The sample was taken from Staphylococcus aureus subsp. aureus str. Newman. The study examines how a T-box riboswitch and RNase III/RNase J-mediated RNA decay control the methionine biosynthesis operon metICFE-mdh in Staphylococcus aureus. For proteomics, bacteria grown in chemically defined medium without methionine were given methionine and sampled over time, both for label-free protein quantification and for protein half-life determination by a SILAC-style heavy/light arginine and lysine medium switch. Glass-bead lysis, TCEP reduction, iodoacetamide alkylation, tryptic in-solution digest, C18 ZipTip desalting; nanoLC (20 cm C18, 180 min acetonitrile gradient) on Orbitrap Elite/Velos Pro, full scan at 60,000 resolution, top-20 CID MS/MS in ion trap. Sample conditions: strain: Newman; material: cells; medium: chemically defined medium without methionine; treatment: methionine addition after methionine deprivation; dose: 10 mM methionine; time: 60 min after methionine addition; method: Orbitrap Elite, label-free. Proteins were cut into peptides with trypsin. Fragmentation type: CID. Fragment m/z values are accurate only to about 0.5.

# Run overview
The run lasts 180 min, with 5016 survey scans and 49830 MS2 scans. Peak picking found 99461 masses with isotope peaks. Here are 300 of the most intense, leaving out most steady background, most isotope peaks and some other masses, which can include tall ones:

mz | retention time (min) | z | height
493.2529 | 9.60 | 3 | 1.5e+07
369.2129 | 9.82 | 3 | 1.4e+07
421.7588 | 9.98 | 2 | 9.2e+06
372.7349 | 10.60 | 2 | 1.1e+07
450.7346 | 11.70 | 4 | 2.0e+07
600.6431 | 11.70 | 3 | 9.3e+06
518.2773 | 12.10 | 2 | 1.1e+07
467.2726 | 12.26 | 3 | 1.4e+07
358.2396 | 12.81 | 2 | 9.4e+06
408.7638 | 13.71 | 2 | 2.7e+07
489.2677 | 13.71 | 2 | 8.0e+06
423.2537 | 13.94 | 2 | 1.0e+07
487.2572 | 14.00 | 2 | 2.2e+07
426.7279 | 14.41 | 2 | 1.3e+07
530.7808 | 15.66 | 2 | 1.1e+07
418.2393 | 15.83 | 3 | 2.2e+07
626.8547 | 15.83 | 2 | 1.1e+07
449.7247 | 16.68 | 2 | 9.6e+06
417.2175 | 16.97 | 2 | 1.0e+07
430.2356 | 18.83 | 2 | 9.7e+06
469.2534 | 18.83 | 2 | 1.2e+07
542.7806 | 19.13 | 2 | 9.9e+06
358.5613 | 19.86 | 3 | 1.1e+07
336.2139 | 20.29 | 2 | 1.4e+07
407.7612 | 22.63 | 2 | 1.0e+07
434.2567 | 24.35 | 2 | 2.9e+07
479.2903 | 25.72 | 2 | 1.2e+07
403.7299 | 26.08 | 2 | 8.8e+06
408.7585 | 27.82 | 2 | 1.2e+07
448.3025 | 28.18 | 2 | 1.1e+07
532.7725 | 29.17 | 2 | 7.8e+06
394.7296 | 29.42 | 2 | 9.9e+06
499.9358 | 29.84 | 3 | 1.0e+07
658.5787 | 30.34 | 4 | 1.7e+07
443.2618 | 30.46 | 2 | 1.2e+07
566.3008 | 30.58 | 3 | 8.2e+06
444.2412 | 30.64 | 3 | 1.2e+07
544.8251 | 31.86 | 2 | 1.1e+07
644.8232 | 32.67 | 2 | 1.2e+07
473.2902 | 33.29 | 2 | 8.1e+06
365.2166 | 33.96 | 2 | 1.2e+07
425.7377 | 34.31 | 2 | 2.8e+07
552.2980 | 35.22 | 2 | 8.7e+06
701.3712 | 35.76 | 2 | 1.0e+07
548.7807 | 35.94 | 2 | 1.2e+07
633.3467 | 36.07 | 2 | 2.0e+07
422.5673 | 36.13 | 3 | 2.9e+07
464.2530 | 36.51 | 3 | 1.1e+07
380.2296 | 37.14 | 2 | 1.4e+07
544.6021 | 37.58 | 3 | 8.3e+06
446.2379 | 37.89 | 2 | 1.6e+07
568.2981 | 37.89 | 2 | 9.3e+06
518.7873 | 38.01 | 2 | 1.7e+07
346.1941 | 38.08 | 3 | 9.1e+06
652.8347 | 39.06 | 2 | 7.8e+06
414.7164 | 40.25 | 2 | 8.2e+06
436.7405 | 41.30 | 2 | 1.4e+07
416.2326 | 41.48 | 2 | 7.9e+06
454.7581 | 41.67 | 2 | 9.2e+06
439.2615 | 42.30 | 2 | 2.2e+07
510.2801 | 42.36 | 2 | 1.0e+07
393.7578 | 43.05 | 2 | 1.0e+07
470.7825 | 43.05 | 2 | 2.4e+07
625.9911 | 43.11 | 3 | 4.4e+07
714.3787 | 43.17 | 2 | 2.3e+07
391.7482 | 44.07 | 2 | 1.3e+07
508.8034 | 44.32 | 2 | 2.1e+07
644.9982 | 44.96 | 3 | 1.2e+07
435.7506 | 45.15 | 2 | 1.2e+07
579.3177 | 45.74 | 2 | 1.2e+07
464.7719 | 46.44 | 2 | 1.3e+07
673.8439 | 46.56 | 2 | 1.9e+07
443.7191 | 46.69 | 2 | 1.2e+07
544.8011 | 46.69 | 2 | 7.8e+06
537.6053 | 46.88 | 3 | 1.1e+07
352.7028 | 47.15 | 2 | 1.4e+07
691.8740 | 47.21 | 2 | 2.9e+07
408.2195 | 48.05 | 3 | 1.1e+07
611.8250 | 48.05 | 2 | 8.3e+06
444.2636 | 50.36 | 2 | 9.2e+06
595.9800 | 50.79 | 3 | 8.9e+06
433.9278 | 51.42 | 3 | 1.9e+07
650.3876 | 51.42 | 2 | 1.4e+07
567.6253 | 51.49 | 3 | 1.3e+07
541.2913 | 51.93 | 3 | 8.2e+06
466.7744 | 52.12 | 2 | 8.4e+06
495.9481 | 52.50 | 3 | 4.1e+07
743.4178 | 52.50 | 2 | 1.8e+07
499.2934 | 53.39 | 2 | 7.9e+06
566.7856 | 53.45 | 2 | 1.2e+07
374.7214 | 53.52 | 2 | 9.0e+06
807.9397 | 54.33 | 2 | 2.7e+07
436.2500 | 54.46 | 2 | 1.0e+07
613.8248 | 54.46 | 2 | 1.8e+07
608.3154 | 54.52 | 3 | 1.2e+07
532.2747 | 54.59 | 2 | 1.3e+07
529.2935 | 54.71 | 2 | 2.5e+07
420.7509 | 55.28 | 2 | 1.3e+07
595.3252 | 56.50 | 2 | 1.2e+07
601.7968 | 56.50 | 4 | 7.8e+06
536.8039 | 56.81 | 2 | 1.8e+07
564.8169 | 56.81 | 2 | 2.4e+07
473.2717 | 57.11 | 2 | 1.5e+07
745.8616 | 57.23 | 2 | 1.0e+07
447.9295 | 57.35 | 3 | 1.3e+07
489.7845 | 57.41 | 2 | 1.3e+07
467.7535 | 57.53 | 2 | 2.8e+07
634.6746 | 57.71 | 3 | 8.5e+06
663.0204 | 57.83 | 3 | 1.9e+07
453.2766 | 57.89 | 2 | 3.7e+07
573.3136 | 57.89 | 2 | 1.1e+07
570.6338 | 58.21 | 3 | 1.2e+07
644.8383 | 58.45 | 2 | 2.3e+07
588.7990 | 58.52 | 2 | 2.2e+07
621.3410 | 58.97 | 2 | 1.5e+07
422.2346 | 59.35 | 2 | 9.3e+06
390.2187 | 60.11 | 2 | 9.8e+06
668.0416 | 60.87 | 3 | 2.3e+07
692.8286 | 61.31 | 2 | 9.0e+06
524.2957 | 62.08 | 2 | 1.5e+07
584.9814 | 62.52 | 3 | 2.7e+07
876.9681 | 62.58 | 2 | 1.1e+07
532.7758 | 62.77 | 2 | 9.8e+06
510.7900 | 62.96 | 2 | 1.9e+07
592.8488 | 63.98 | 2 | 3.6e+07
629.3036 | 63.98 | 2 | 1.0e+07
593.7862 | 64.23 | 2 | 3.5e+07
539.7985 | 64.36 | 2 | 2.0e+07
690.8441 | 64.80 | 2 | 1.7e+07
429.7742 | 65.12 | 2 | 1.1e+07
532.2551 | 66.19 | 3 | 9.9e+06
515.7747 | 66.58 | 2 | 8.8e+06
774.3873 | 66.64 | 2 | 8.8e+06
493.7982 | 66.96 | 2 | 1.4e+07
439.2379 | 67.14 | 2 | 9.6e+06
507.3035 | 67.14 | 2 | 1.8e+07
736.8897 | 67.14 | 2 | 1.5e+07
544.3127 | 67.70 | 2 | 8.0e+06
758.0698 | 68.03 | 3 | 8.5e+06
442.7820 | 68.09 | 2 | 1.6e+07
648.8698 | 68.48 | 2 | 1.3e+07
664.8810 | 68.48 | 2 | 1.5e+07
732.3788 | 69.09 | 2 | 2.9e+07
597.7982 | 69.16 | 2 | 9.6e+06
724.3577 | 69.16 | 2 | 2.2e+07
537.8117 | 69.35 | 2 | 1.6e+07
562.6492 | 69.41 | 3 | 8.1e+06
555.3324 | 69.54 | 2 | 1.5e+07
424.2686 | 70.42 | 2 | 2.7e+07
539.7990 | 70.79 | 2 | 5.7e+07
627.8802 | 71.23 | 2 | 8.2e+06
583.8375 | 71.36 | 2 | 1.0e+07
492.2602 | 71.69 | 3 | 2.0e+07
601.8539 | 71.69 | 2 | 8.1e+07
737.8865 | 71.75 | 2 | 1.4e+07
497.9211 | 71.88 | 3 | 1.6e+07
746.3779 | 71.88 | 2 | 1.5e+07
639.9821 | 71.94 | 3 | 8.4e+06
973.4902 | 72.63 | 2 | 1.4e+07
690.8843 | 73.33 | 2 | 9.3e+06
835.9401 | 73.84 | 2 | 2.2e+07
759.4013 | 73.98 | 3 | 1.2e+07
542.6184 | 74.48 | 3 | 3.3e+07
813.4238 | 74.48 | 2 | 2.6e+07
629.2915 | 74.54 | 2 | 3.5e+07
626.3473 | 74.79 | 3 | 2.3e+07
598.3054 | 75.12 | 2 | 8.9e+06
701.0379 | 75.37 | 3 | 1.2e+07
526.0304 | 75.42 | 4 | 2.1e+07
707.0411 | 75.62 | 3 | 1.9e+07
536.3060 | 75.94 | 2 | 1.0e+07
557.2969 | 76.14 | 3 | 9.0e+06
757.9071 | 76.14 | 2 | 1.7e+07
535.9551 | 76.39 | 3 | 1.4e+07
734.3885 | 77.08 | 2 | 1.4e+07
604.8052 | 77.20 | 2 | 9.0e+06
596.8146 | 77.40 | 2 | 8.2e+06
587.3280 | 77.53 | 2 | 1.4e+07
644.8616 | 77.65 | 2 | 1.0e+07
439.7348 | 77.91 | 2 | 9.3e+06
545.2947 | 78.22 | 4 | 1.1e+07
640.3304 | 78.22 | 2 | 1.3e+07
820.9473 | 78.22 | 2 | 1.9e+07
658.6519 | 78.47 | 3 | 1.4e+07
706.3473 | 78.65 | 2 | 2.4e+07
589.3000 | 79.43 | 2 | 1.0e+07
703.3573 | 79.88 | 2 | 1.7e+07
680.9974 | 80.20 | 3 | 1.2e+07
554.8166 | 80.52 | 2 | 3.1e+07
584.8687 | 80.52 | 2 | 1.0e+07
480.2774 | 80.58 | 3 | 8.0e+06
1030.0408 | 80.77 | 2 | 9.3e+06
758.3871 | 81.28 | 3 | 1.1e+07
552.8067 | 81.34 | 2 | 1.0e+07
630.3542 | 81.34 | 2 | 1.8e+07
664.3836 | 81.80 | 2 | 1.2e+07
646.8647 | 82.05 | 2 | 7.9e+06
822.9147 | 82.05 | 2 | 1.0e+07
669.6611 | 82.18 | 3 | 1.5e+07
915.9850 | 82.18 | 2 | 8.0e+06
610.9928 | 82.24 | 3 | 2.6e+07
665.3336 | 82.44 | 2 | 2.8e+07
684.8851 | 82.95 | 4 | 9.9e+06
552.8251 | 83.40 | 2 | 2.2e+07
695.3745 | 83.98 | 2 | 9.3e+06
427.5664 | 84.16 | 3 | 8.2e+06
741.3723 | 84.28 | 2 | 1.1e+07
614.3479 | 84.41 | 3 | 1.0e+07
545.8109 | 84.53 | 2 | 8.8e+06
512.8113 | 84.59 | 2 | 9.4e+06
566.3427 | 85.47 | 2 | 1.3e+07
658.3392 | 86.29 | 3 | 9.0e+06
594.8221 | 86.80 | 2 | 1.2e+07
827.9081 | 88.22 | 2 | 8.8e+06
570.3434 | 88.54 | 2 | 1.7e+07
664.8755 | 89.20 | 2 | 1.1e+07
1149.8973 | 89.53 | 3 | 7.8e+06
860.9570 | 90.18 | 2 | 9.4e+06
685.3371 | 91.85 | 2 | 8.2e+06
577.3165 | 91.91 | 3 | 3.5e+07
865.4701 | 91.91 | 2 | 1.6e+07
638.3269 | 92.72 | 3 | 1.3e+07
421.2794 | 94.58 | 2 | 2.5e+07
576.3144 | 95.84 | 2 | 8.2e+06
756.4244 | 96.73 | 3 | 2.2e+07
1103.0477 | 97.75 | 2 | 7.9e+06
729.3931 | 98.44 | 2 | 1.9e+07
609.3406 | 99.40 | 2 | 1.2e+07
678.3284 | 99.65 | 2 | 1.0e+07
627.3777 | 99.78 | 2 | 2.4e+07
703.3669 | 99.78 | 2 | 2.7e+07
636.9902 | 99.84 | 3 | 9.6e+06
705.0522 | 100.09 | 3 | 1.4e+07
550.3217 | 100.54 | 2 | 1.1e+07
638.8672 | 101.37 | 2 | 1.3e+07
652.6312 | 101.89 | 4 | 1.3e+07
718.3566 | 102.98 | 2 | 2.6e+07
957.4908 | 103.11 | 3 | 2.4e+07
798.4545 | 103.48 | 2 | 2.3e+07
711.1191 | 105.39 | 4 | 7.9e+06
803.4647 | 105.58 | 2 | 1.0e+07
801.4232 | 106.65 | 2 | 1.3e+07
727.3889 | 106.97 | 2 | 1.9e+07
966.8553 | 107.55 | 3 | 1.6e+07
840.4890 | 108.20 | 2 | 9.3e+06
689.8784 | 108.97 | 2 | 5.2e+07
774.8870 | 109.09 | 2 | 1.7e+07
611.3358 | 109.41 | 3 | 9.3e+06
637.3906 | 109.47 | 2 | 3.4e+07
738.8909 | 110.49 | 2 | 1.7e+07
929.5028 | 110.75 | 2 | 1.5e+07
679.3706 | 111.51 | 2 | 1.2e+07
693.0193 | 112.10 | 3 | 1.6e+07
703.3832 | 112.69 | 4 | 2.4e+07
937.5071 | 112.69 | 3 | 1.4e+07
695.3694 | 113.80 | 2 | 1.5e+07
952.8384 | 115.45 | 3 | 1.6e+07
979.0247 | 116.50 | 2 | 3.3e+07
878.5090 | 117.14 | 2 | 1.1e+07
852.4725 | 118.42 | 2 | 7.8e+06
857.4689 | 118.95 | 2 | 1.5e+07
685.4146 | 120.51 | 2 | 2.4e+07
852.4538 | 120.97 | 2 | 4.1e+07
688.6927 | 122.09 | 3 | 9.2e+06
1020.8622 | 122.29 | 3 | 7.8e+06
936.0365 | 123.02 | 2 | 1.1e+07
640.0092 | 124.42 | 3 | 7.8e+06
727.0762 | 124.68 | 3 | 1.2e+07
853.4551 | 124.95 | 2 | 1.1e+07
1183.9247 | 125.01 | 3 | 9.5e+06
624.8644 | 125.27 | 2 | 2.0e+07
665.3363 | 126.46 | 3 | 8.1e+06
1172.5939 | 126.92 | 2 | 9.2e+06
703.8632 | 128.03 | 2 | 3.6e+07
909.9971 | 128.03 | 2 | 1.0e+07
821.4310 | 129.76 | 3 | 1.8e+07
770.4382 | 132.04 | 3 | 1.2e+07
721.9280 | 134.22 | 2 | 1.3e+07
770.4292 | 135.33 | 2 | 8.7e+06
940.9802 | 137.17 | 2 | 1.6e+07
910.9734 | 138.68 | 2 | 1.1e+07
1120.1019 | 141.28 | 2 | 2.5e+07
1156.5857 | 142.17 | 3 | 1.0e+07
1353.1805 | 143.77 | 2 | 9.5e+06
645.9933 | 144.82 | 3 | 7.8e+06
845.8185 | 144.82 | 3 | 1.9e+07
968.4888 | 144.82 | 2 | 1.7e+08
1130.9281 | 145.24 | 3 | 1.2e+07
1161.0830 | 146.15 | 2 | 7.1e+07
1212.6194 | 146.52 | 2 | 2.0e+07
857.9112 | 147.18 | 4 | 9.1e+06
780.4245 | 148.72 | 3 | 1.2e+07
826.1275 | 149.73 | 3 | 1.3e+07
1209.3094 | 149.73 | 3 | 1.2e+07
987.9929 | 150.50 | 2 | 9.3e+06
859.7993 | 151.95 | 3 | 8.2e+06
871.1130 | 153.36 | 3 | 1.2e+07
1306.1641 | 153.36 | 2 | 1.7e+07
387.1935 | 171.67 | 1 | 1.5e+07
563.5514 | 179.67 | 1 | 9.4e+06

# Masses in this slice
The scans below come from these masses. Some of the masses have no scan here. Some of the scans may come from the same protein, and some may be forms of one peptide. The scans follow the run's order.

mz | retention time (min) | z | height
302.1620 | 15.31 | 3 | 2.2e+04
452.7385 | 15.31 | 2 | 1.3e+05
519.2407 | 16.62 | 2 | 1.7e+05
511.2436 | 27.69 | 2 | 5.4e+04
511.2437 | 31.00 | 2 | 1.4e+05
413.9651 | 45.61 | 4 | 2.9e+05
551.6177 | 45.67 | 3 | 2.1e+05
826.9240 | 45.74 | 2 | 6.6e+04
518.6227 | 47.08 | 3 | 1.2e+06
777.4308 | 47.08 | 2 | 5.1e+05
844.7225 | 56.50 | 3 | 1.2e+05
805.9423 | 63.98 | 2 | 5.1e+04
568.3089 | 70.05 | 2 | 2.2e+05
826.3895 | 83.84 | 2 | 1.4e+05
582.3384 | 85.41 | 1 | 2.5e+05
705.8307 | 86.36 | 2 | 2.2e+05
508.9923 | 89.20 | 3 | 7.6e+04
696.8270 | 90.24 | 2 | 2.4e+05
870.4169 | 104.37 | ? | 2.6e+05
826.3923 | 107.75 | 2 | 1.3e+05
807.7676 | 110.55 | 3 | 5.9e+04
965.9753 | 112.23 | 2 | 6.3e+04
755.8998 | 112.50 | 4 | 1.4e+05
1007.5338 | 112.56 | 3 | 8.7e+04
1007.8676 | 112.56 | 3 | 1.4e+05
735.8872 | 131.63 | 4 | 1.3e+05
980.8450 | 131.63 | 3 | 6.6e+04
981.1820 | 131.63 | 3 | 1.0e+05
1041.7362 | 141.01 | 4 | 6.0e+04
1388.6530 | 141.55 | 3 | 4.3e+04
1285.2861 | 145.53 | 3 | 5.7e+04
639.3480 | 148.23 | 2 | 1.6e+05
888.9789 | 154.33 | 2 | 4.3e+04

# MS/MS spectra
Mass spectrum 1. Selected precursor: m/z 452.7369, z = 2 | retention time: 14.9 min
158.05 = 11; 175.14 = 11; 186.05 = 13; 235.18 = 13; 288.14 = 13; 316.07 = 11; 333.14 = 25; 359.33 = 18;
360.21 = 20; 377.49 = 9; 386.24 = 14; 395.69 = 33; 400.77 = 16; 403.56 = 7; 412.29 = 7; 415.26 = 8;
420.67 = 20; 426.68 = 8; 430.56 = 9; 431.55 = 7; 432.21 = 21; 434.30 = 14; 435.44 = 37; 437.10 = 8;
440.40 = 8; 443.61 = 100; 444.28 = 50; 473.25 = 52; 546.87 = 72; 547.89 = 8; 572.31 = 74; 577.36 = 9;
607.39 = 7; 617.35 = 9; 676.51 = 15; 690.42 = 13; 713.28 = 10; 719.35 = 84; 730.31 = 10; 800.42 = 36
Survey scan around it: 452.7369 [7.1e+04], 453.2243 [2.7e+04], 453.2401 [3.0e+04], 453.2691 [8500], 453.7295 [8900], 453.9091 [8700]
Top candidate: NAM(ox)VNAIR (confidence 0.99)
Source protein: Peptidase T (pepT, A6QF52)
Explained peaks:
175.14  y1
288.14  y2
359.33  y3
473.25  y4
572.31  y5
719.35  y6
360.21  y6^2+
395.69  y7^2+
186.05  b2
333.14  b3
432.21  b4
617.35  b6
730.31  b7
316.07  b3-NH3
415.26  b4-NH3
713.28  b7-NH3
158.05  a2 or y1-NH3
443.61  precursor-H2O^2+

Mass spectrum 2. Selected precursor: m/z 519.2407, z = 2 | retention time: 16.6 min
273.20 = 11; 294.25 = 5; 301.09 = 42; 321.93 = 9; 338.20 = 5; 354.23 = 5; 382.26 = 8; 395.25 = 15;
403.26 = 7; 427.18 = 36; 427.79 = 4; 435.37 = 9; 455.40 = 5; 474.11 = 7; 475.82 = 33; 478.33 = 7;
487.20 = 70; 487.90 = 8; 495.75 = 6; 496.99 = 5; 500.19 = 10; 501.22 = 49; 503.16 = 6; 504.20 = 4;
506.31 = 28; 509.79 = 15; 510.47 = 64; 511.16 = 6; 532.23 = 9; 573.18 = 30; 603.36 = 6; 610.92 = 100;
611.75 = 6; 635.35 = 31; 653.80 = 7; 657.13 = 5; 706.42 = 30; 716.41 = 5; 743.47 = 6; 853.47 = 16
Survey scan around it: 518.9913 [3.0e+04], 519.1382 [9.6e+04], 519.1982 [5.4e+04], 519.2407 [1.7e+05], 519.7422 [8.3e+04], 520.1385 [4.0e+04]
Top candidate: SPM(ox)AEAIM(ox)R (confidence 0.99)
Source protein: Low molecular weight protein-tyrosine-phosphatase PtpA (ptpA, A0A0H3K9F2)
Explained peaks:
435.37  y3
506.31  y4
635.35  y5
706.42  y6
853.47  y7
427.18  y7^2+
475.82  y8^2+
403.26  b4
532.23  b5
603.36  b6
716.41  b7
510.47  precursor-H2O^2+

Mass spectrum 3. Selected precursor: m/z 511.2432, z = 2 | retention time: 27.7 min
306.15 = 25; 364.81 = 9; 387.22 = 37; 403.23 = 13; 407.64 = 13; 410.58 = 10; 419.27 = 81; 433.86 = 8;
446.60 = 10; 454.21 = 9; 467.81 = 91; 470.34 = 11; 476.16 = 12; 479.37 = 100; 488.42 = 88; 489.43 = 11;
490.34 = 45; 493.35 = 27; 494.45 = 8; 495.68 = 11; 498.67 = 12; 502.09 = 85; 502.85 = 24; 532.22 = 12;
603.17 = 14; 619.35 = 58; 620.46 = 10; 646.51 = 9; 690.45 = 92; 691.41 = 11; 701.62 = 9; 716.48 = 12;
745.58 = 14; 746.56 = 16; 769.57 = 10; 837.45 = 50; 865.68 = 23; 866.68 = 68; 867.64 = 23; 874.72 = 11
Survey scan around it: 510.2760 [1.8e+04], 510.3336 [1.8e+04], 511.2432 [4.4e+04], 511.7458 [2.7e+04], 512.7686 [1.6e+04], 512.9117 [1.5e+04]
Relative to scan 2, the neutral mass is about 15.99 Da lighter. The peaks in common include scan 2's b4, b5, b6 and b7. Shifted by that mass: scan 2's y3 to 419.27, y4 to 490.34, y5 to 619.35, y6 to 690.45, y7 to 837.45.
Top candidate: SPM(ox)AEAIMR (confidence 0.99)
Source protein: Low molecular weight protein-tyrosine-phosphatase PtpA (ptpA, A0A0H3K9F2)
Explained peaks:
306.15  y2
419.27  y3
490.34  y4
619.35  y5
690.45  y6
837.45  y7
467.81  y8^2+
403.23  b4
532.22  b5
603.17  b6
716.48  b7
502.09  precursor-H2O^2+
620.46  y5 13C
691.41  y6 13C

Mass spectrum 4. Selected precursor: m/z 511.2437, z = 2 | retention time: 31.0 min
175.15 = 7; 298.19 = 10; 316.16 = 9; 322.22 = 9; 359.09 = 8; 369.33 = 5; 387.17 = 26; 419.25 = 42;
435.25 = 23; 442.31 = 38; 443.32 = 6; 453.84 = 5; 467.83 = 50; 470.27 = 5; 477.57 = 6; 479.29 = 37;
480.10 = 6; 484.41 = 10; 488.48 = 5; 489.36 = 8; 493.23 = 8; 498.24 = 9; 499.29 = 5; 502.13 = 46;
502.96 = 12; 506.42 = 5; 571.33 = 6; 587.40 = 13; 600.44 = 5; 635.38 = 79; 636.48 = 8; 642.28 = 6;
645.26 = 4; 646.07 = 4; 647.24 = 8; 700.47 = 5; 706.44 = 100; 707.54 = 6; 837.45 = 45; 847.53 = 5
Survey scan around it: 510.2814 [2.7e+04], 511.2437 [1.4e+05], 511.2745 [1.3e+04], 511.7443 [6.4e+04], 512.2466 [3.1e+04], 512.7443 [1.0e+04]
Against scan 2, this peptide measures about 15.99 Da lighter. The peaks in common include scan 2's y3, y4, y5 and y6. Moved by the same mass, divided by the ion's charge: that scan's b4 to 387.17, b6 to 587.40, b7 to 700.47, y7 to 837.45, y7^2+ to 419.25.
Top candidate: SPMAEAIM(ox)R (confidence 0.99)
Source protein: Low molecular weight protein-tyrosine-phosphatase PtpA (ptpA, A0A0H3K9F2)
Explained peaks:
175.15  y1
322.22  y2
435.25  y3
506.42  y4
635.38  y5
706.44  y6
837.45  y7
419.25  y7^2+
467.83  y8^2+
316.16  b3
387.17  b4
587.40  b6
700.47  b7
847.53  b8
489.36  y4-NH3
298.19  b3-H2O
369.33  b4-H2O
498.24  b5-H2O
502.13  precursor-H2O^2+
636.48  y5 13C
707.54  y6 13C

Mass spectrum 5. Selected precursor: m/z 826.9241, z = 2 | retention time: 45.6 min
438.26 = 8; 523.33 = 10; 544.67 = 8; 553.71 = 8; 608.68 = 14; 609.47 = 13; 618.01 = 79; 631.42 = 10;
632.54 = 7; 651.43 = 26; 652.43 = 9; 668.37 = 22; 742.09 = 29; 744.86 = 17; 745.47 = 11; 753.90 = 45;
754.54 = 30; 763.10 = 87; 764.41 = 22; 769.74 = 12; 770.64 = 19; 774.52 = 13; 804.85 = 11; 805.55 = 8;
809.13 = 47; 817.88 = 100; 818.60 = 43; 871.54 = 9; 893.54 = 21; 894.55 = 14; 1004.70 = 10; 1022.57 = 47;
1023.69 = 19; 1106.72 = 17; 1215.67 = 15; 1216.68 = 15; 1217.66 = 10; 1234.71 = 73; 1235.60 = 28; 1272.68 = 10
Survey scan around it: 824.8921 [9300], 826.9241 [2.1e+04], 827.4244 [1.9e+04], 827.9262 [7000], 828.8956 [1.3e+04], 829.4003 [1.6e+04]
Top candidate: IGFTPDEEIGRGPHK (confidence 0.99)
Source protein: Peptidase T (pepT, A6QF52)
Explained peaks:
438.26  y4
651.43  y6
764.41  y7
893.54  y8
1022.57  y9
1234.71  y11
618.01  y11^2+
668.37  y12^2+
742.09  y13^2+
770.64  y14^2+
631.42  b6
1215.67  b11
1272.68  b12
753.90  b14^2+
817.88  precursor-H2O^2+
652.43  y6 13C
894.55  y8 13C
1023.69  y9 13C
1235.60  y11 13C

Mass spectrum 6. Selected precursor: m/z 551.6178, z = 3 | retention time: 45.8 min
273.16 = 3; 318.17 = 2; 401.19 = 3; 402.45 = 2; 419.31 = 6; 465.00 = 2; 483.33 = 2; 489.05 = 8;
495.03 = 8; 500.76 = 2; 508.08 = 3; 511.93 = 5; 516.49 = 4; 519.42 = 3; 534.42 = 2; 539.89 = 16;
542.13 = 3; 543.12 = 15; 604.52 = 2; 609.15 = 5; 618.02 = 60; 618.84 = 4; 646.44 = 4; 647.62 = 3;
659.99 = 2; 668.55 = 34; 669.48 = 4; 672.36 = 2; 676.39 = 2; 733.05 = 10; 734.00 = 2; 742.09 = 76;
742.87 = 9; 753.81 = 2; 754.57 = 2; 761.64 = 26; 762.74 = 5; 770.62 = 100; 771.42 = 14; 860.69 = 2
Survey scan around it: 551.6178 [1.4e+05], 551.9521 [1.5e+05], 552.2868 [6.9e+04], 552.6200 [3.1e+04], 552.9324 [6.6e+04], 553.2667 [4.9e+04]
Same neutral mass as scan 5, at another charge and at about the same time. Shared peaks include scan 5's b14^2+, y11^2+, y12^2+, y13^2+ and y14^2+.
Top candidate: IGFTPDEEIGRGPHK (confidence 0.99)
Source protein: Peptidase T (pepT, A6QF52)
Explained peaks:
511.93  y9^2+
618.02  y11^2+
668.55  y12^2+
742.09  y13^2+
495.03  y13^3+
770.62  y14^2+
318.17  b3
419.31  b4
753.81  b14^2+
733.05  y13-H2O^2+
761.64  y14-H2O^2+
401.19  b4-H2O

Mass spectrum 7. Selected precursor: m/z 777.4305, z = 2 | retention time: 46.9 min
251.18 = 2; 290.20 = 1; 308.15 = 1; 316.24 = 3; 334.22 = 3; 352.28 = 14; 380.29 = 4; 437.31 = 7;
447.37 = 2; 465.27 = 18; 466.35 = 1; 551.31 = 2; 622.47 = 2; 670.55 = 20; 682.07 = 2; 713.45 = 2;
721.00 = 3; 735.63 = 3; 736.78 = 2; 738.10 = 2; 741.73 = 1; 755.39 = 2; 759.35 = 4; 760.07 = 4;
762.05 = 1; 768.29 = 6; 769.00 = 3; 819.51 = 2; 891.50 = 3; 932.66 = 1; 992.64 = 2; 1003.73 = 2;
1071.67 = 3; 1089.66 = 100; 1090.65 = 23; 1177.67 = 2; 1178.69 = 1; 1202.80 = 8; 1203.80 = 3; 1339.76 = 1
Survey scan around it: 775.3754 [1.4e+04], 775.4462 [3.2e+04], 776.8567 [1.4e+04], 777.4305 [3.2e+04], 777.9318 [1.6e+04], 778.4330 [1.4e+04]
Top candidate: ITHLPTGVIATSSEK (confidence 0.99)
Source protein: Peptide chain release factor 1 (prfA, A6QIW2)
Explained peaks:
551.31  y5
622.47  y6
735.63  y7
891.50  y9
1089.66  y11
1202.80  y12
670.55  y13^2+
721.00  y14^2+
352.28  b3
465.27  b4
819.51  b8
932.66  b9
1003.73  b10
1071.67  y11-H2O
334.22  b3-H2O
447.37  b4-H2O
466.35  b4 13C
1090.65  y11 13C
1203.80  y12 13C

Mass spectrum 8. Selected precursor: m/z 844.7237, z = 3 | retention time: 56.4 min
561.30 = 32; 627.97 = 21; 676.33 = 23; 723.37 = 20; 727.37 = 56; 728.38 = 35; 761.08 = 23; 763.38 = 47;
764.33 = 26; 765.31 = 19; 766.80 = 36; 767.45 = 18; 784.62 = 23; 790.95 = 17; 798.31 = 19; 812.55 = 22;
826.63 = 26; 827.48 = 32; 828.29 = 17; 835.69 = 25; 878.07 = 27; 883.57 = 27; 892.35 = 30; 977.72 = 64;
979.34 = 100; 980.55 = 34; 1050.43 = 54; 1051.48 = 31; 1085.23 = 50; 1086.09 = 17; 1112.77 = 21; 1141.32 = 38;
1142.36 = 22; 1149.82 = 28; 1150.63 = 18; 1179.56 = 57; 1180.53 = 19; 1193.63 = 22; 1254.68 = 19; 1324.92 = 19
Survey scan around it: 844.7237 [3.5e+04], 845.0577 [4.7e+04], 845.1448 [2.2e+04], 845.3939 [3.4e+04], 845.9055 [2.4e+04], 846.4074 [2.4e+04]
Top candidate: YAESQGFKTEIVEASESDHGGYK (confidence 0.99)
Source protein: Peptide chain release factor 1 (prfA, A6QIW2)
Explained peaks:
561.30  y5
676.33  y6
763.38  y7
892.35  y8
979.34  y9
1050.43  y10
1179.56  y11
761.08  y14^2+
977.72  y18^2+
1085.23  y20^2+
1149.82  y21^2+
766.80  y21^3+
1254.68  b11
627.97  b11^2+
1193.63  b22^2+
764.33  y7 13C
1051.48  y10 13C
1180.53  y11 13C

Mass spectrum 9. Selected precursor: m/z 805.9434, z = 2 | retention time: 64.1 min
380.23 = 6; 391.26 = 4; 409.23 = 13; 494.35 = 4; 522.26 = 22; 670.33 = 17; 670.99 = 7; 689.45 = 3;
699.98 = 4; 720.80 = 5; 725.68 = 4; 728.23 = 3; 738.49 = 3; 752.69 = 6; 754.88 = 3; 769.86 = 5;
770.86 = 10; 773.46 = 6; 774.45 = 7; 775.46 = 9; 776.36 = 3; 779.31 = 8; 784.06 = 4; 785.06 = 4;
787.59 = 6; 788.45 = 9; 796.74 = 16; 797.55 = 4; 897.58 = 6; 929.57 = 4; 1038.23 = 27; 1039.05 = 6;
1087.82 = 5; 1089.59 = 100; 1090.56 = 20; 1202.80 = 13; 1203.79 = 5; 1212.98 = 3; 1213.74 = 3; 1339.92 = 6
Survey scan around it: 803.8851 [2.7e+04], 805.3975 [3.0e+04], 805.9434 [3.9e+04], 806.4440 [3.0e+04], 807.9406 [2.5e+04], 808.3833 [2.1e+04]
Top candidate: (cam)-ITHLPTGVIATSSEK (confidence 0.40)
Source protein: Peptide chain release factor 1 (prfA, A6QIW2), if the peptide is right
Explained peaks:
1089.59  y11
1202.80  y12
1339.92  y13
670.33  y13^2+
409.23  b3
522.26  b4
391.26  b3-H2O
494.35  a4
796.74  precursor-H2O^2+
1090.56  y11 13C
1203.79  y12 13C

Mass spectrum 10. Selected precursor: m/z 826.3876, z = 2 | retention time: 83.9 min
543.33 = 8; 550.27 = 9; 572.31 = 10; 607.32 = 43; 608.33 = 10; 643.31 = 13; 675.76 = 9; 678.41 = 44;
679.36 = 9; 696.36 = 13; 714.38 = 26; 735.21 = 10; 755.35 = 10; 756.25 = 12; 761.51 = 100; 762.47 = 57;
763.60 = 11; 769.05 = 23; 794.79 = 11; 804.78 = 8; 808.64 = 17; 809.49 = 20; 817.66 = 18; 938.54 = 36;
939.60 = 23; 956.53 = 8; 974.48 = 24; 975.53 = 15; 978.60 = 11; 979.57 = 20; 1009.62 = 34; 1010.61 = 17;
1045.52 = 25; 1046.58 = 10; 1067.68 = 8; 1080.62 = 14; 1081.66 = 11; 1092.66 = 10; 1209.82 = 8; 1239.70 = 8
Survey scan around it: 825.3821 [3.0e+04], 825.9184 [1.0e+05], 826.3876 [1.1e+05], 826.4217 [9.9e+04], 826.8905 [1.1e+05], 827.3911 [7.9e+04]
Top candidate: AAAGGDEAAIFAGDLM(ox)R (confidence 0.99)
Source protein: Peptide chain release factor 1 (prfA, A6QIW2)
Explained peaks:
550.27  y4
607.32  y5
678.41  y6
938.54  y8
1009.62  y9
1080.62  y10
755.35  y15^2+
572.31  b7
643.31  b8
714.38  b9
974.48  b11
1045.52  b12
696.36  b9-H2O
809.49  b10-H2O
956.53  b11-H2O
817.66  precursor-H2O^2+
608.33  y5 13C
679.36  y6 13C
939.60  y8 13C
975.53  b11 13C
1010.61  y9 13C
1046.58  b12 13C
1081.66  y10 13C

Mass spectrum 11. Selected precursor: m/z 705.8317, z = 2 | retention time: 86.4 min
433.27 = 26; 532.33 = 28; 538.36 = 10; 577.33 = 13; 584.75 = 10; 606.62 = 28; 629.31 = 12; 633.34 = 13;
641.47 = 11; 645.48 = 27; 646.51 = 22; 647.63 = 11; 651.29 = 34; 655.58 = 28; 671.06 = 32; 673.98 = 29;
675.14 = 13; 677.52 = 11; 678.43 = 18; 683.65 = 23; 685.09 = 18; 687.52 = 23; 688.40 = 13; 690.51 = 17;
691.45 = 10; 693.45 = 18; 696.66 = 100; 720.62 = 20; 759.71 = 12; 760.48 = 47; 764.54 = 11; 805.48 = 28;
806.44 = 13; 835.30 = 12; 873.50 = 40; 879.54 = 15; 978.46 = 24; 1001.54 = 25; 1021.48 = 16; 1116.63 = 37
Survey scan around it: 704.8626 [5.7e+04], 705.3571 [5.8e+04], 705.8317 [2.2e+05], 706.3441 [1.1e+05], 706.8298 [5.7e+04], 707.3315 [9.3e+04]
Top candidate: M(ox)FDQLDIVEER (confidence 0.99)
Source protein: Peptide chain release factor 1 (prfA, A6QIW2)
Explained peaks:
433.27  y3
532.33  y4
645.48  y5
760.48  y6
873.50  y7
1001.54  y8
1116.63  y9
538.36  b4
651.29  b5
879.54  b7
978.46  b8
633.34  b5-H2O
696.66  precursor-H2O^2+

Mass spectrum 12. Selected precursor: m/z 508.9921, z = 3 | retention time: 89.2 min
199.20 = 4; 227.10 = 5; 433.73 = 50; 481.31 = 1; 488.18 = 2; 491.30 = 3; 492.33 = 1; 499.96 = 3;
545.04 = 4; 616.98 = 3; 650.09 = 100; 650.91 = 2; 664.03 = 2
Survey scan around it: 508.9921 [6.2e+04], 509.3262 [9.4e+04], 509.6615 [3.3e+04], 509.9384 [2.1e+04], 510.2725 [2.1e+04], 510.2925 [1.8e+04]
Top candidate: ILPLPHIIDIPKR (confidence 0.60)
Source protein: Peptidase T (pepT, A6QF52), if the peptide is right
Explained peaks:
545.04  y9^2+
650.09  y11^2+
433.73  y11^3+
227.10  b2
199.20  a2

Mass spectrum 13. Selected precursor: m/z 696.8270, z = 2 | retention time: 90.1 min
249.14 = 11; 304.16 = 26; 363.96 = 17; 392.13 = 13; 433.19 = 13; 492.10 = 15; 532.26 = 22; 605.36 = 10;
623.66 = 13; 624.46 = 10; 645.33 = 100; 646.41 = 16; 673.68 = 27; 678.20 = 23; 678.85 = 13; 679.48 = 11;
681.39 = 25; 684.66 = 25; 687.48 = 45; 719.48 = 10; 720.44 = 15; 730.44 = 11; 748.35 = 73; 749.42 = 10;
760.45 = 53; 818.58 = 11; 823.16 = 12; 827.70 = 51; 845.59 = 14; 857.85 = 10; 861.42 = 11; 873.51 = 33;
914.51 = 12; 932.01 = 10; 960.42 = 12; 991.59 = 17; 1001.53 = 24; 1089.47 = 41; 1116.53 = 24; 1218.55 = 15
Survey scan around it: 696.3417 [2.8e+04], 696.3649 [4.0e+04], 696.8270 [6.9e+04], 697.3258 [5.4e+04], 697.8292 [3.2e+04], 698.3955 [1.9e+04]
Compared with scan 11, this peptide measures about 18.01 Da lighter. Recurring here: that scan's y3, y4, y5, y6, y7 and y8. Moved by the same mass: that scan's b7 to 861.42, b8 to 960.42.
Top candidate: M(ox)FD(-h2o)QLDIVEER (confidence 0.65)
Source protein: Peptide chain release factor 1 (prfA, A6QIW2), if the peptide is right
Explained peaks:
304.16  y2
433.19  y3
532.26  y4
645.33  y5
760.45  y6
873.51  y7
1001.53  y8
392.13  b3
748.35  b6
861.42  b7
960.42  b8
1089.47  b9
1218.55  b10
492.10  a4
687.48  precursor-H2O^2+
646.41  y5 13C
749.42  b6 13C

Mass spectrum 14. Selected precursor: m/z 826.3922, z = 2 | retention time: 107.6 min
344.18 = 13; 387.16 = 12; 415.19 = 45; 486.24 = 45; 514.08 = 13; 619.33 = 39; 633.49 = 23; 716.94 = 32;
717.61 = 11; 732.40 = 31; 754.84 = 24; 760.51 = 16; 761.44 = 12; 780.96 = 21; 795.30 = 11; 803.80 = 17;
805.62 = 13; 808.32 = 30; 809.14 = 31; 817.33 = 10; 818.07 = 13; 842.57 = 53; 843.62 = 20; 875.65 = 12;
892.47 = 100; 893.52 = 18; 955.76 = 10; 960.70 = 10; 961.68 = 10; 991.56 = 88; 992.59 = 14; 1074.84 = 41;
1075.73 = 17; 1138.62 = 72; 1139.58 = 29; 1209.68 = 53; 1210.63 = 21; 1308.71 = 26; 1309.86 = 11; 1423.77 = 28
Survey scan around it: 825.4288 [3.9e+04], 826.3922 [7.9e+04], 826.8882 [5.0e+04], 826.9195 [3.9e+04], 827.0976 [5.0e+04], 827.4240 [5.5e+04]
Top candidate: M(ox)VD(-h2o)VAFVC(cam)LGNIC(cam)R (confidence 0.80)
Source protein: Low molecular weight protein-tyrosine-phosphatase PtpA (ptpA, A0A0H3K9F2), if the peptide is right
Explained peaks:
619.33  y5
732.40  y6
892.47  y7
991.56  y8
1138.62  y9
1209.68  y10
1308.71  y11
344.18  b3
760.51  b7
415.19  a4
486.24  a5
817.33  precursor-H2O^2+
893.52  y7 13C
992.59  y8 13C
1139.58  y9 13C
1210.63  y10 13C
1309.86  y11 13C

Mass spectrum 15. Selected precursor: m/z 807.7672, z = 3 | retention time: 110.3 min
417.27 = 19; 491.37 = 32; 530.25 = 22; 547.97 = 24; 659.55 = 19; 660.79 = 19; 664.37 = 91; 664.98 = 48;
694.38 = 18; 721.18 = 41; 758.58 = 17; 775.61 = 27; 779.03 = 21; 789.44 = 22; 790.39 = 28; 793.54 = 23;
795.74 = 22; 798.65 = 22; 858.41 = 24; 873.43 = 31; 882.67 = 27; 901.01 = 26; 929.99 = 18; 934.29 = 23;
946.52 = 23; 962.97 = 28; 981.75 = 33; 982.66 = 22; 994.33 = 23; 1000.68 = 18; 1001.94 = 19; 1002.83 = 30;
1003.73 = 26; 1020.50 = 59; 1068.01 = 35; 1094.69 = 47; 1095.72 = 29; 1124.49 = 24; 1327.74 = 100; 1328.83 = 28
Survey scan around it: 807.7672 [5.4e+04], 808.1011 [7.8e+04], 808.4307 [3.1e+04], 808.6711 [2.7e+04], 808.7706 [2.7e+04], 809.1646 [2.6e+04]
Top candidate: IHTSTATVAVLPEVEDVEIEIR (confidence 0.99)
Source protein: Peptide chain release factor 1 (prfA, A6QIW2)
Explained peaks:
417.27  y3
530.25  y4
659.55  y5
758.58  y6
873.43  y7
1002.83  y8
1327.74  y11
664.37  y11^2+
721.18  y12^2+
882.67  b9
981.75  b10
491.37  b10^2+
1094.69  b11
547.97  b11^2+
946.52  b18^2+
1068.01  b20^2+
1124.49  b21^2+
694.38  b7-H2O
793.54  b8-H2O
994.33  b19-H2O^2+
982.66  b10 13C
1095.72  b11 13C
1328.83  y11 13C

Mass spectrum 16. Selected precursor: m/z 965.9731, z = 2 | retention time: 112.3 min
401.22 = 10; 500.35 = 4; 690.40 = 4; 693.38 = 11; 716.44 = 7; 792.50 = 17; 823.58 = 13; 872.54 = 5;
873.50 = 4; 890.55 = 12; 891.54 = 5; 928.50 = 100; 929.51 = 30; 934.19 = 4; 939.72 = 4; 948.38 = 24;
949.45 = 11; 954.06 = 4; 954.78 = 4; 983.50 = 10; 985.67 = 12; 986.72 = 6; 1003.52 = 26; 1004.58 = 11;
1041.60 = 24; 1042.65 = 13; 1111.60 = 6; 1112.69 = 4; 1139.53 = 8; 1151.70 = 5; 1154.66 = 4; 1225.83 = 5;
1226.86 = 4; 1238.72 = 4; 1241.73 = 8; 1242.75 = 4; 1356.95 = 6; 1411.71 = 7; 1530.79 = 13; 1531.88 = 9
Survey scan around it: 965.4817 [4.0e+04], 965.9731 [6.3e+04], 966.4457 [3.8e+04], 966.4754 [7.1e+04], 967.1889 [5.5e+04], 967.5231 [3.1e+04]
Top candidate: LGEQFDSLLPDSEVPER (confidence 0.99)
Source protein: Peptidase T (pepT, A6QF52)
Explained peaks:
401.22  y3
500.35  y4
716.44  y6
928.50  y8
1041.60  y9
1154.66  y10
1241.73  y11
690.40  b6
890.55  b8
1003.52  b9
1530.79  b14
872.54  b8-H2O
985.67  b9-H2O
891.54  b8 13C
929.51  y8 13C
986.72  b9-H2O 13C
1004.58  b9 13C
1042.65  y9 13C
1242.75  y11 13C
1531.88  b14 13C

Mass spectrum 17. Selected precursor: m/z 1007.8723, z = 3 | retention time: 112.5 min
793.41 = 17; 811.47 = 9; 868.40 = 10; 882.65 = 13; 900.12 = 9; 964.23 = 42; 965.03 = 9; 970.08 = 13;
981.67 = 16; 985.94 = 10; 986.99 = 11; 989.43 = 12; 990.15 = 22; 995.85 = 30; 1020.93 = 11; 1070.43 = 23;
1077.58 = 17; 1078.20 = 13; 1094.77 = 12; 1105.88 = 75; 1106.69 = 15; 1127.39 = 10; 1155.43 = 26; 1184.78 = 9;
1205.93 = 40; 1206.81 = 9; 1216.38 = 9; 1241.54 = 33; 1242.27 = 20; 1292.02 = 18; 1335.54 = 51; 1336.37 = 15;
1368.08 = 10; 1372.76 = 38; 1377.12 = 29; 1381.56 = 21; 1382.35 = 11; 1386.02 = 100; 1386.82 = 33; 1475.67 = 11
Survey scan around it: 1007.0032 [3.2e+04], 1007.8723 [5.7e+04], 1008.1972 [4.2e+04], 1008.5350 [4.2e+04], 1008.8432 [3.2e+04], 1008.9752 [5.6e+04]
Relative to scan 15, this peptide measures about 600.32 Da heavier. Recurring here: scan 15's b10 and b11. Shifted by that mass, divided by the ion's charge: scan 15's y12^2+ to 1020.93 (y17^2+ here).
Top candidate: IHTSTATVAVLPEVEDVEIEIRN(deam)EDLK (confidence 0.75); IHTSTATVAVLPEVEDVEIEIRNEDLK selected as M+1 (confidence 0.15)
Source protein: Peptide chain release factor 1 (prfA, A6QIW2)
Explained peaks for the first candidate:
1020.93  y17^2+
1070.43  y18^2+
1105.88  y19^2+
1205.93  y21^2+
1241.54  y22^2+
1335.54  y24^2+
1386.02  y25^2+
811.47  b8
981.67  b10
1094.77  b11
1381.56  b25^2+
1372.76  b25-H2O^2+
964.23  y16^2+ or y26-H2O^3+

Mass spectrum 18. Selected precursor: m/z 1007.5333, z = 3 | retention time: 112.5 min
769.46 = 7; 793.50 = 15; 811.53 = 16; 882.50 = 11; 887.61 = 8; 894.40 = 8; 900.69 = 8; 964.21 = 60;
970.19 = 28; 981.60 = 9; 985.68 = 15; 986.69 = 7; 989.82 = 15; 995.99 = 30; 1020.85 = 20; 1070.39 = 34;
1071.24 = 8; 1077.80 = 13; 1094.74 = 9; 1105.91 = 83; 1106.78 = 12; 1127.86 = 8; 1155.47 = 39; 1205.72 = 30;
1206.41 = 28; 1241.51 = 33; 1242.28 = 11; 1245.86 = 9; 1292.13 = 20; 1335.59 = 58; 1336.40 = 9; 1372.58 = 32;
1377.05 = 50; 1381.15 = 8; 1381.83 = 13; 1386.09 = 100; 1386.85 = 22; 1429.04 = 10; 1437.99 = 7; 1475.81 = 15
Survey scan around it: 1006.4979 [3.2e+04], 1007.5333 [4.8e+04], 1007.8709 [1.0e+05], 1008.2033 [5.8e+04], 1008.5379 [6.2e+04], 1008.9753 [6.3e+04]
Relative to scan 15, the neutral mass is about 599.30 Da heavier. Recurring here: scan 15's b9, b10 and b11. Moved by the same mass, divided by the ion's charge: scan 15's y11^2+ to 964.21 (y16^2+ here), y12^2+ to 1020.85 (y17^2+ here).
Top candidate: IHTSTATVAVLPEVEDVEIEIRNEDLK (confidence 0.99)
Source protein: Peptide chain release factor 1 (prfA, A6QIW2)
Explained peaks:
887.61  y7
964.21  y16^2+
1020.85  y17^2+
1070.39  y18^2+
1105.91  y19^2+
1155.47  y20^2+
1205.72  y21^2+
1241.51  y22^2+
1292.13  y23^2+
1335.59  y24^2+
1386.09  y25^2+
970.19  y26^3+
811.53  b8
882.50  b9
981.60  b10
1094.74  b11
1381.15  b25^2+
1437.99  b26^2+
793.50  b8-H2O

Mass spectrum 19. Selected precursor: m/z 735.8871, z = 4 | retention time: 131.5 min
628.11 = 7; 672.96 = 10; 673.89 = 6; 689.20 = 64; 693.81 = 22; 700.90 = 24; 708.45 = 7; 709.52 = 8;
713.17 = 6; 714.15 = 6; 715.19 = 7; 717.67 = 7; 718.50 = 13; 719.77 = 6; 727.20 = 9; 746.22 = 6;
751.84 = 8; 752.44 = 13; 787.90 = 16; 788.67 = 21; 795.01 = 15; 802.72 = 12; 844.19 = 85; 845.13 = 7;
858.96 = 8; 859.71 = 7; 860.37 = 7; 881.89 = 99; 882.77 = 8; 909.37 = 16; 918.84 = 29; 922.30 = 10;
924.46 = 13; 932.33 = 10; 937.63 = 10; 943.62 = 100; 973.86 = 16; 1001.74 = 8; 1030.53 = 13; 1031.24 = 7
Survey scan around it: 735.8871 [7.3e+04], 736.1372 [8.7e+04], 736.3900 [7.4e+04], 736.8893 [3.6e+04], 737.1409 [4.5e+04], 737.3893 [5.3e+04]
Top candidate: LGQIM(ox)EGHLEEIIDALTLSEQTDKLK (confidence 0.90)
Source protein: Peptide chain release factor 1 (prfA, A6QIW2)
Explained peaks:
787.90  y14^2+
909.37  y16^2+
973.86  y17^2+
1030.53  y18^2+
795.01  y21^3+
881.89  y23^3+
924.46  y24^3+
943.62  y25^3+
844.19  y22^3+ or y15^2+

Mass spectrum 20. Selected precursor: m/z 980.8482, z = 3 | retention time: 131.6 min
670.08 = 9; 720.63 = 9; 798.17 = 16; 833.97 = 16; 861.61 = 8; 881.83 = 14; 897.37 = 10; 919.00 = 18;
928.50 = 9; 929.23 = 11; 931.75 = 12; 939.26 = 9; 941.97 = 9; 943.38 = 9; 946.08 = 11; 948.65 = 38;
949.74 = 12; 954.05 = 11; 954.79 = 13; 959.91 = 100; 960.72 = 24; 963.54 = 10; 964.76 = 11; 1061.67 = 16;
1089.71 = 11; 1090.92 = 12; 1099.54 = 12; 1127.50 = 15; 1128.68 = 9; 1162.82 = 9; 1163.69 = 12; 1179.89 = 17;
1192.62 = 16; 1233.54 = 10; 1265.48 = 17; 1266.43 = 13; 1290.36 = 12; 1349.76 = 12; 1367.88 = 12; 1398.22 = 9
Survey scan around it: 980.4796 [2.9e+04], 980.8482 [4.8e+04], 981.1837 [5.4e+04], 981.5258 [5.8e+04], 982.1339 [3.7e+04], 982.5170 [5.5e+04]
Top candidate: LGQIM(ox)EGHLEEIIDALTLSEQTDKLK (confidence 0.90)
Source protein: Peptide chain release factor 1 (prfA, A6QIW2)
Explained peaks:
861.61  y7
948.65  y8
1061.67  y9
1162.82  y10
1127.50  y20^2+
1265.48  y22^2+
943.38  y25^3+
798.17  b14^2+
949.74  y8 13C

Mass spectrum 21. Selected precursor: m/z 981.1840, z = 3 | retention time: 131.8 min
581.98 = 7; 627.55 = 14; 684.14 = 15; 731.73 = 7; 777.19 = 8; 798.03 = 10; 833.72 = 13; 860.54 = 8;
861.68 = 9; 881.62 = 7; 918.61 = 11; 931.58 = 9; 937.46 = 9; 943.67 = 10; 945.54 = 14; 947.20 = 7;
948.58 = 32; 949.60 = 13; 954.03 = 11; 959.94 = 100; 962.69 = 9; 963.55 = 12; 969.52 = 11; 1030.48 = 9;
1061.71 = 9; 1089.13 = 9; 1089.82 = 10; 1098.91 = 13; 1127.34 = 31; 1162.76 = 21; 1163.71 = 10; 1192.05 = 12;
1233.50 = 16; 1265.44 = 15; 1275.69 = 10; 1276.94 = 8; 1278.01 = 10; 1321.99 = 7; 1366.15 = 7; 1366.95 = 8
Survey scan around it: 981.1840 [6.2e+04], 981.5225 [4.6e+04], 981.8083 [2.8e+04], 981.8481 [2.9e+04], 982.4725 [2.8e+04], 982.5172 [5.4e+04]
Top candidate: LGQIM(ox)EGHLEEIIDALTLSEQTDKLK selected as M+1 (confidence 0.98)
Source protein: Peptide chain release factor 1 (prfA, A6QIW2)
Explained peaks:
861.68  y7
948.58  y8
1061.71  y9
1162.76  y10
581.98  y10^2+
1275.69  y11
1030.48  y18^2+
1098.91  y19^2+
1127.34  y20^2+
1192.05  y21^2+
1265.44  y22^2+
1321.99  y23^2+
627.55  b11^2+
684.14  b12^2+
798.03  b14^2+
833.72  b15^2+
1089.82  y19-H2O^2+
931.58  b17-H2O^2+ or y8-NH3
949.60  y8 13C
1163.71  y10 13C

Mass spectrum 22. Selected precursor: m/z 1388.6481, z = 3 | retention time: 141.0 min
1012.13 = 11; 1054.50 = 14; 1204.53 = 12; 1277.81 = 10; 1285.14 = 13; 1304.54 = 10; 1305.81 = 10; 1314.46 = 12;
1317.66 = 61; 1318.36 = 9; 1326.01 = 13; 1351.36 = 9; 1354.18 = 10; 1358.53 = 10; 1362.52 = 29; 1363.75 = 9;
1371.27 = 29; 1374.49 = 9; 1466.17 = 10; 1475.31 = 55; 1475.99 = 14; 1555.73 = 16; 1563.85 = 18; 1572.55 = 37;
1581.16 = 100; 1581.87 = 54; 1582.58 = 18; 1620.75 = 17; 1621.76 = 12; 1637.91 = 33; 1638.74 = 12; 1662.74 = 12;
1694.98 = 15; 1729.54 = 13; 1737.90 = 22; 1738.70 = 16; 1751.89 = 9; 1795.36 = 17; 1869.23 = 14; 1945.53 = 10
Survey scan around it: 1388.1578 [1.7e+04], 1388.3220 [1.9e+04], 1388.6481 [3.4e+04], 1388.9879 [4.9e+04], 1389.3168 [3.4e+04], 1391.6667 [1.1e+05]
Top candidate: LGEQFDSLLPDSEVPERTEGYEGFYHLMN(deam)FEGTVEK (confidence 0.20); LGEQFDSLLPDSEVPER(cit)TEGYEGFYHLMNFEGTVEK (confidence 0.10)
Source protein: Peptidase T (pepT, A6QF52), if the peptide is right
Explained peaks for the first candidate:
1305.81  y11
1204.53  y20^2+
1317.66  y22^2+
1475.31  y25^2+
1581.16  y27^2+
1637.91  y28^2+
1737.90  y30^2+
1795.36  y31^2+
1869.23  y32^2+
1620.75  b28^2+
1751.89  b30^2+
1466.17  y25-H2O^2+
1572.55  y27-H2O^2+ or y27-NH3^2+

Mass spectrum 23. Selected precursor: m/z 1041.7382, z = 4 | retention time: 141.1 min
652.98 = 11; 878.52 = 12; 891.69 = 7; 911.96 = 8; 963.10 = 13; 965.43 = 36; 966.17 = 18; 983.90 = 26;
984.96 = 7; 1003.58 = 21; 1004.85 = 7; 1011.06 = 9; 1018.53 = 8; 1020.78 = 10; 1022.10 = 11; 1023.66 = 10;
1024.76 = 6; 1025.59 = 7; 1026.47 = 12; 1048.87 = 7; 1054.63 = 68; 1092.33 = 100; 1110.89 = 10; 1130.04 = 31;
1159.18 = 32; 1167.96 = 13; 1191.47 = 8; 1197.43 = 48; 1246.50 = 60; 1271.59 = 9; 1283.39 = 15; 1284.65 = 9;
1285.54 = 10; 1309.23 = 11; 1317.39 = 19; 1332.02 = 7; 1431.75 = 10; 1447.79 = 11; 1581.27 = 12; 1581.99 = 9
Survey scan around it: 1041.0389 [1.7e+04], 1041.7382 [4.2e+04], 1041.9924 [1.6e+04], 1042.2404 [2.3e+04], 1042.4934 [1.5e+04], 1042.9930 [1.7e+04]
Top candidate: LGEQFDSLLPDSEVPERTEGYEGFYHLMNFEGTVEK selected as M+1 (confidence 0.90)
Source protein: Peptidase T (pepT, A6QF52)
Explained peaks:
1054.63  y9
652.98  y11^2+
1011.06  y17^2+
1317.39  y22^2+
878.52  y22^3+
983.90  y25^3+
1022.10  y26^3+
1332.02  y34^3+
1003.58  b9
1431.75  b13
1284.65  b12-H2O
1285.54  b12-NH3
1092.33  y28^3+ or b20-NH3^2+
1167.96  b30^3+ or y10

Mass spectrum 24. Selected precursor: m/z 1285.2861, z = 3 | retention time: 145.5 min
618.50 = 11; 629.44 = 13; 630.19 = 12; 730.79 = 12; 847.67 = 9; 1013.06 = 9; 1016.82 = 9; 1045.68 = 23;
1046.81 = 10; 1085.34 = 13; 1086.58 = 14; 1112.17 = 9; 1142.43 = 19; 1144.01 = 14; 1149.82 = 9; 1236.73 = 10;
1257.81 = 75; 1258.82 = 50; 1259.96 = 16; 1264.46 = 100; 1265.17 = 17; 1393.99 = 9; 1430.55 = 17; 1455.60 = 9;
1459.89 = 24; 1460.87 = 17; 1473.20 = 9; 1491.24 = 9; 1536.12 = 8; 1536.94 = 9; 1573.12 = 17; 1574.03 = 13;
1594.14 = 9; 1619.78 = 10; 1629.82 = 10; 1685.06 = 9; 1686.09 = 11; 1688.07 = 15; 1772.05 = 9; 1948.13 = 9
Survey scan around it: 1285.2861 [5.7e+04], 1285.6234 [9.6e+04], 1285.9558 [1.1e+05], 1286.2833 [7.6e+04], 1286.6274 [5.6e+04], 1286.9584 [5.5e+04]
Top candidate: M(ox)FDQLDIVEERYEQLNELLSDPDVVNDSDKLR (confidence 0.90)
Source protein: Peptide chain release factor 1 (prfA, A6QIW2)
Explained peaks:
618.50  y5
847.67  y7
1045.68  y9
1257.81  y11
629.44  y11^2+
1459.89  y13
730.79  y13^2+
1686.09  y15
1236.73  b10
1685.06  b13
1085.34  b17^2+
1536.12  y26-H2O^2+
1046.81  y9 13C
1258.82  y11 13C
1460.87  y13 13C

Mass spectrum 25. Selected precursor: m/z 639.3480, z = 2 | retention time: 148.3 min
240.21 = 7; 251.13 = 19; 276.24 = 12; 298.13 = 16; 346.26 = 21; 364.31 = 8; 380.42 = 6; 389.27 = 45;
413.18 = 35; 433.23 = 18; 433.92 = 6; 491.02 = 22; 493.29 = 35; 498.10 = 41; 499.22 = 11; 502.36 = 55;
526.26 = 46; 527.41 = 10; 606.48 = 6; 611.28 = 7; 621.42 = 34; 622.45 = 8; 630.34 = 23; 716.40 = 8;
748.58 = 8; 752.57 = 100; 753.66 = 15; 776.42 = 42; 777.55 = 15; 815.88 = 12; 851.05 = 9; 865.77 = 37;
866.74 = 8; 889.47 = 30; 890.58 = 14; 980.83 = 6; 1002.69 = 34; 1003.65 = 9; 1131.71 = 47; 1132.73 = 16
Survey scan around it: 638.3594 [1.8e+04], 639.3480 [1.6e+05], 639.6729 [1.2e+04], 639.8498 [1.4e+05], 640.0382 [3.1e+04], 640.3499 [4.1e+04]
Top candidate: (pyro)-QWDLLHLLEK (confidence 0.99)
Source protein: Peptidase T (pepT, A6QF52)
Explained peaks:
276.24  y2
389.27  y3
502.36  y4
752.57  y6
865.77  y7
433.23  y7^2+
491.02  y8^2+
298.13  b2
413.18  b3
526.26  b4
776.42  b6
889.47  b7
1002.69  b8
1131.71  b9
611.28  a5
621.42  b5-H2O or y5-H2O
630.34  precursor-H2O^2+
527.41  b4 13C
753.66  y6 13C
777.55  b6 13C
866.74  y7 13C
890.58  b7 13C
1003.65  b8 13C
1132.73  b9 13C

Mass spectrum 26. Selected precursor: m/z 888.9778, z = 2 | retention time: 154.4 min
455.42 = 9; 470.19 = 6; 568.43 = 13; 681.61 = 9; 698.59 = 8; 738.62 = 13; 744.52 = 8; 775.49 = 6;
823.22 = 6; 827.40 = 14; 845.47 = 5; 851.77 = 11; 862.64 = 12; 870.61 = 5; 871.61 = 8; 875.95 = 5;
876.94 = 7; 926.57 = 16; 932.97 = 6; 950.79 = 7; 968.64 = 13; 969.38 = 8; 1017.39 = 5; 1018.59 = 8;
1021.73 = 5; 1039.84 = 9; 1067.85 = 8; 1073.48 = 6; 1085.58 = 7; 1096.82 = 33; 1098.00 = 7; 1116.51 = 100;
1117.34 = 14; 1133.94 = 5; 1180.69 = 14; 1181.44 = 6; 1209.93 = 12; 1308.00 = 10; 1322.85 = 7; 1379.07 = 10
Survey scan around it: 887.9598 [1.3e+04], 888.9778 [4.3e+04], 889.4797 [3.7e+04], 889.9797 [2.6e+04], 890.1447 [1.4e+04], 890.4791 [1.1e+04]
Top candidate: (cam)-AVQVIIGIVEDIAENH (confidence 0.70)
Source protein: Peptidase T (pepT, A6QF52), if the peptide is right
Explained peaks:
470.19  y4
698.59  y6
827.40  y7
926.57  y8
1039.84  y9
1096.82  y10
1209.93  y11
1322.85  y12
455.42  b4
568.43  b5
681.61  b6
738.62  b7
851.77  b8
950.79  b9
1308.00  b12
1379.07  b13
1021.73  y9-H2O
932.97  b9-H2O
1098.00  y10 13C

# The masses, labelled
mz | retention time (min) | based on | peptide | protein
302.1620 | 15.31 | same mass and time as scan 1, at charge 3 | NAM(ox)VNAIR | pepT
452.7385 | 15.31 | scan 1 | NAM(ox)VNAIR | pepT
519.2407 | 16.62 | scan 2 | SPM(ox)AEAIM(ox)R | ptpA
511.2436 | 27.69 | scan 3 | SPM(ox)AEAIMR | ptpA
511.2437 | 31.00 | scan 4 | SPMAEAIM(ox)R | ptpA
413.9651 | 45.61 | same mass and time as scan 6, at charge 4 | IGFTPDEEIGRGPHK | pepT
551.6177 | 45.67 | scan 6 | IGFTPDEEIGRGPHK | pepT
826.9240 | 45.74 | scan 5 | IGFTPDEEIGRGPHK | pepT
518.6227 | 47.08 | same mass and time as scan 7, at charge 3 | ITHLPTGVIATSSEK | prfA
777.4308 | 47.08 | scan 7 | ITHLPTGVIATSSEK | prfA
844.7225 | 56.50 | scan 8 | YAESQGFKTEIVEASESDHGGYK | prfA
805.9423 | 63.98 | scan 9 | (cam)-ITHLPTGVIATSSEK (only a guess) | prfA, if the peptide is right
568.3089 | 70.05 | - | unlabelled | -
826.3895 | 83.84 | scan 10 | AAAGGDEAAIFAGDLM(ox)R | prfA
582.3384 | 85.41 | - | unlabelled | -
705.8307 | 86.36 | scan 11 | M(ox)FDQLDIVEER | prfA
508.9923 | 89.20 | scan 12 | ILPLPHIIDIPKR (uncertain) | pepT, if the peptide is right
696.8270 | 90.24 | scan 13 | M(ox)FD(-h2o)QLDIVEER (uncertain) | prfA, if the peptide is right
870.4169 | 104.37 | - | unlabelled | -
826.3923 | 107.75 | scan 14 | M(ox)VD(-h2o)VAFVC(cam)LGNIC(cam)R (uncertain) | ptpA, if the peptide is right
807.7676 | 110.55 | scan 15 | IHTSTATVAVLPEVEDVEIEIR | prfA
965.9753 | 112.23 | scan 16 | LGEQFDSLLPDSEVPER | pepT
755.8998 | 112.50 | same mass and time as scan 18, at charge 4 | IHTSTATVAVLPEVEDVEIEIRNEDLK | prfA
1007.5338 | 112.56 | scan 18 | IHTSTATVAVLPEVEDVEIEIRNEDLK | prfA
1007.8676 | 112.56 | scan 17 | IHTSTATVAVLPEVEDVEIEIRN(deam)EDLK (uncertain) | prfA
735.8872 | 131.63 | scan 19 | LGQIM(ox)EGHLEEIIDALTLSEQTDKLK | prfA
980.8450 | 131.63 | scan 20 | LGQIM(ox)EGHLEEIIDALTLSEQTDKLK | prfA
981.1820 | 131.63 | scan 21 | LGQIM(ox)EGHLEEIIDALTLSEQTDKLK selected as M+1 | prfA
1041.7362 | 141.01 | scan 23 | LGEQFDSLLPDSEVPERTEGYEGFYHLMNFEGTVEK selected as M+1 | pepT
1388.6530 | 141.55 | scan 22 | LGEQFDSLLPDSEVPERTEGYEGFYHLMN(deam)FEGTVEK (only a guess) | pepT, if the peptide is right
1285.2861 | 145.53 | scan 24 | M(ox)FDQLDIVEERYEQLNELLSDPDVVNDSDKLR | prfA
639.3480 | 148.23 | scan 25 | (pyro)-QWDLLHLLEK | pepT
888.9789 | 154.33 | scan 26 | (cam)-AVQVIIGIVEDIAENH (uncertain) | pepT, if the peptide is right

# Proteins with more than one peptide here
- Scans 1, 5, 6, 16, 23 and 25: 5 peptides of Peptidase T (pepT, A6QF52). These scans cover residues 32-41, 168-182 and 230-273 of its 408 residues. Scans 12, 22 and 26 may belong here too.
- Scans 7, 8, 10, 11, 15, 17, 18, 19, 20, 21 and 24: 8 peptides of Peptide chain release factor 1 (prfA, A6QIW2). These scans cover residues 1-32, 116-132, 137-159, 195-221, 244-258 and 326-351 of its 358 residues. Scans 9 and 13 may belong here too.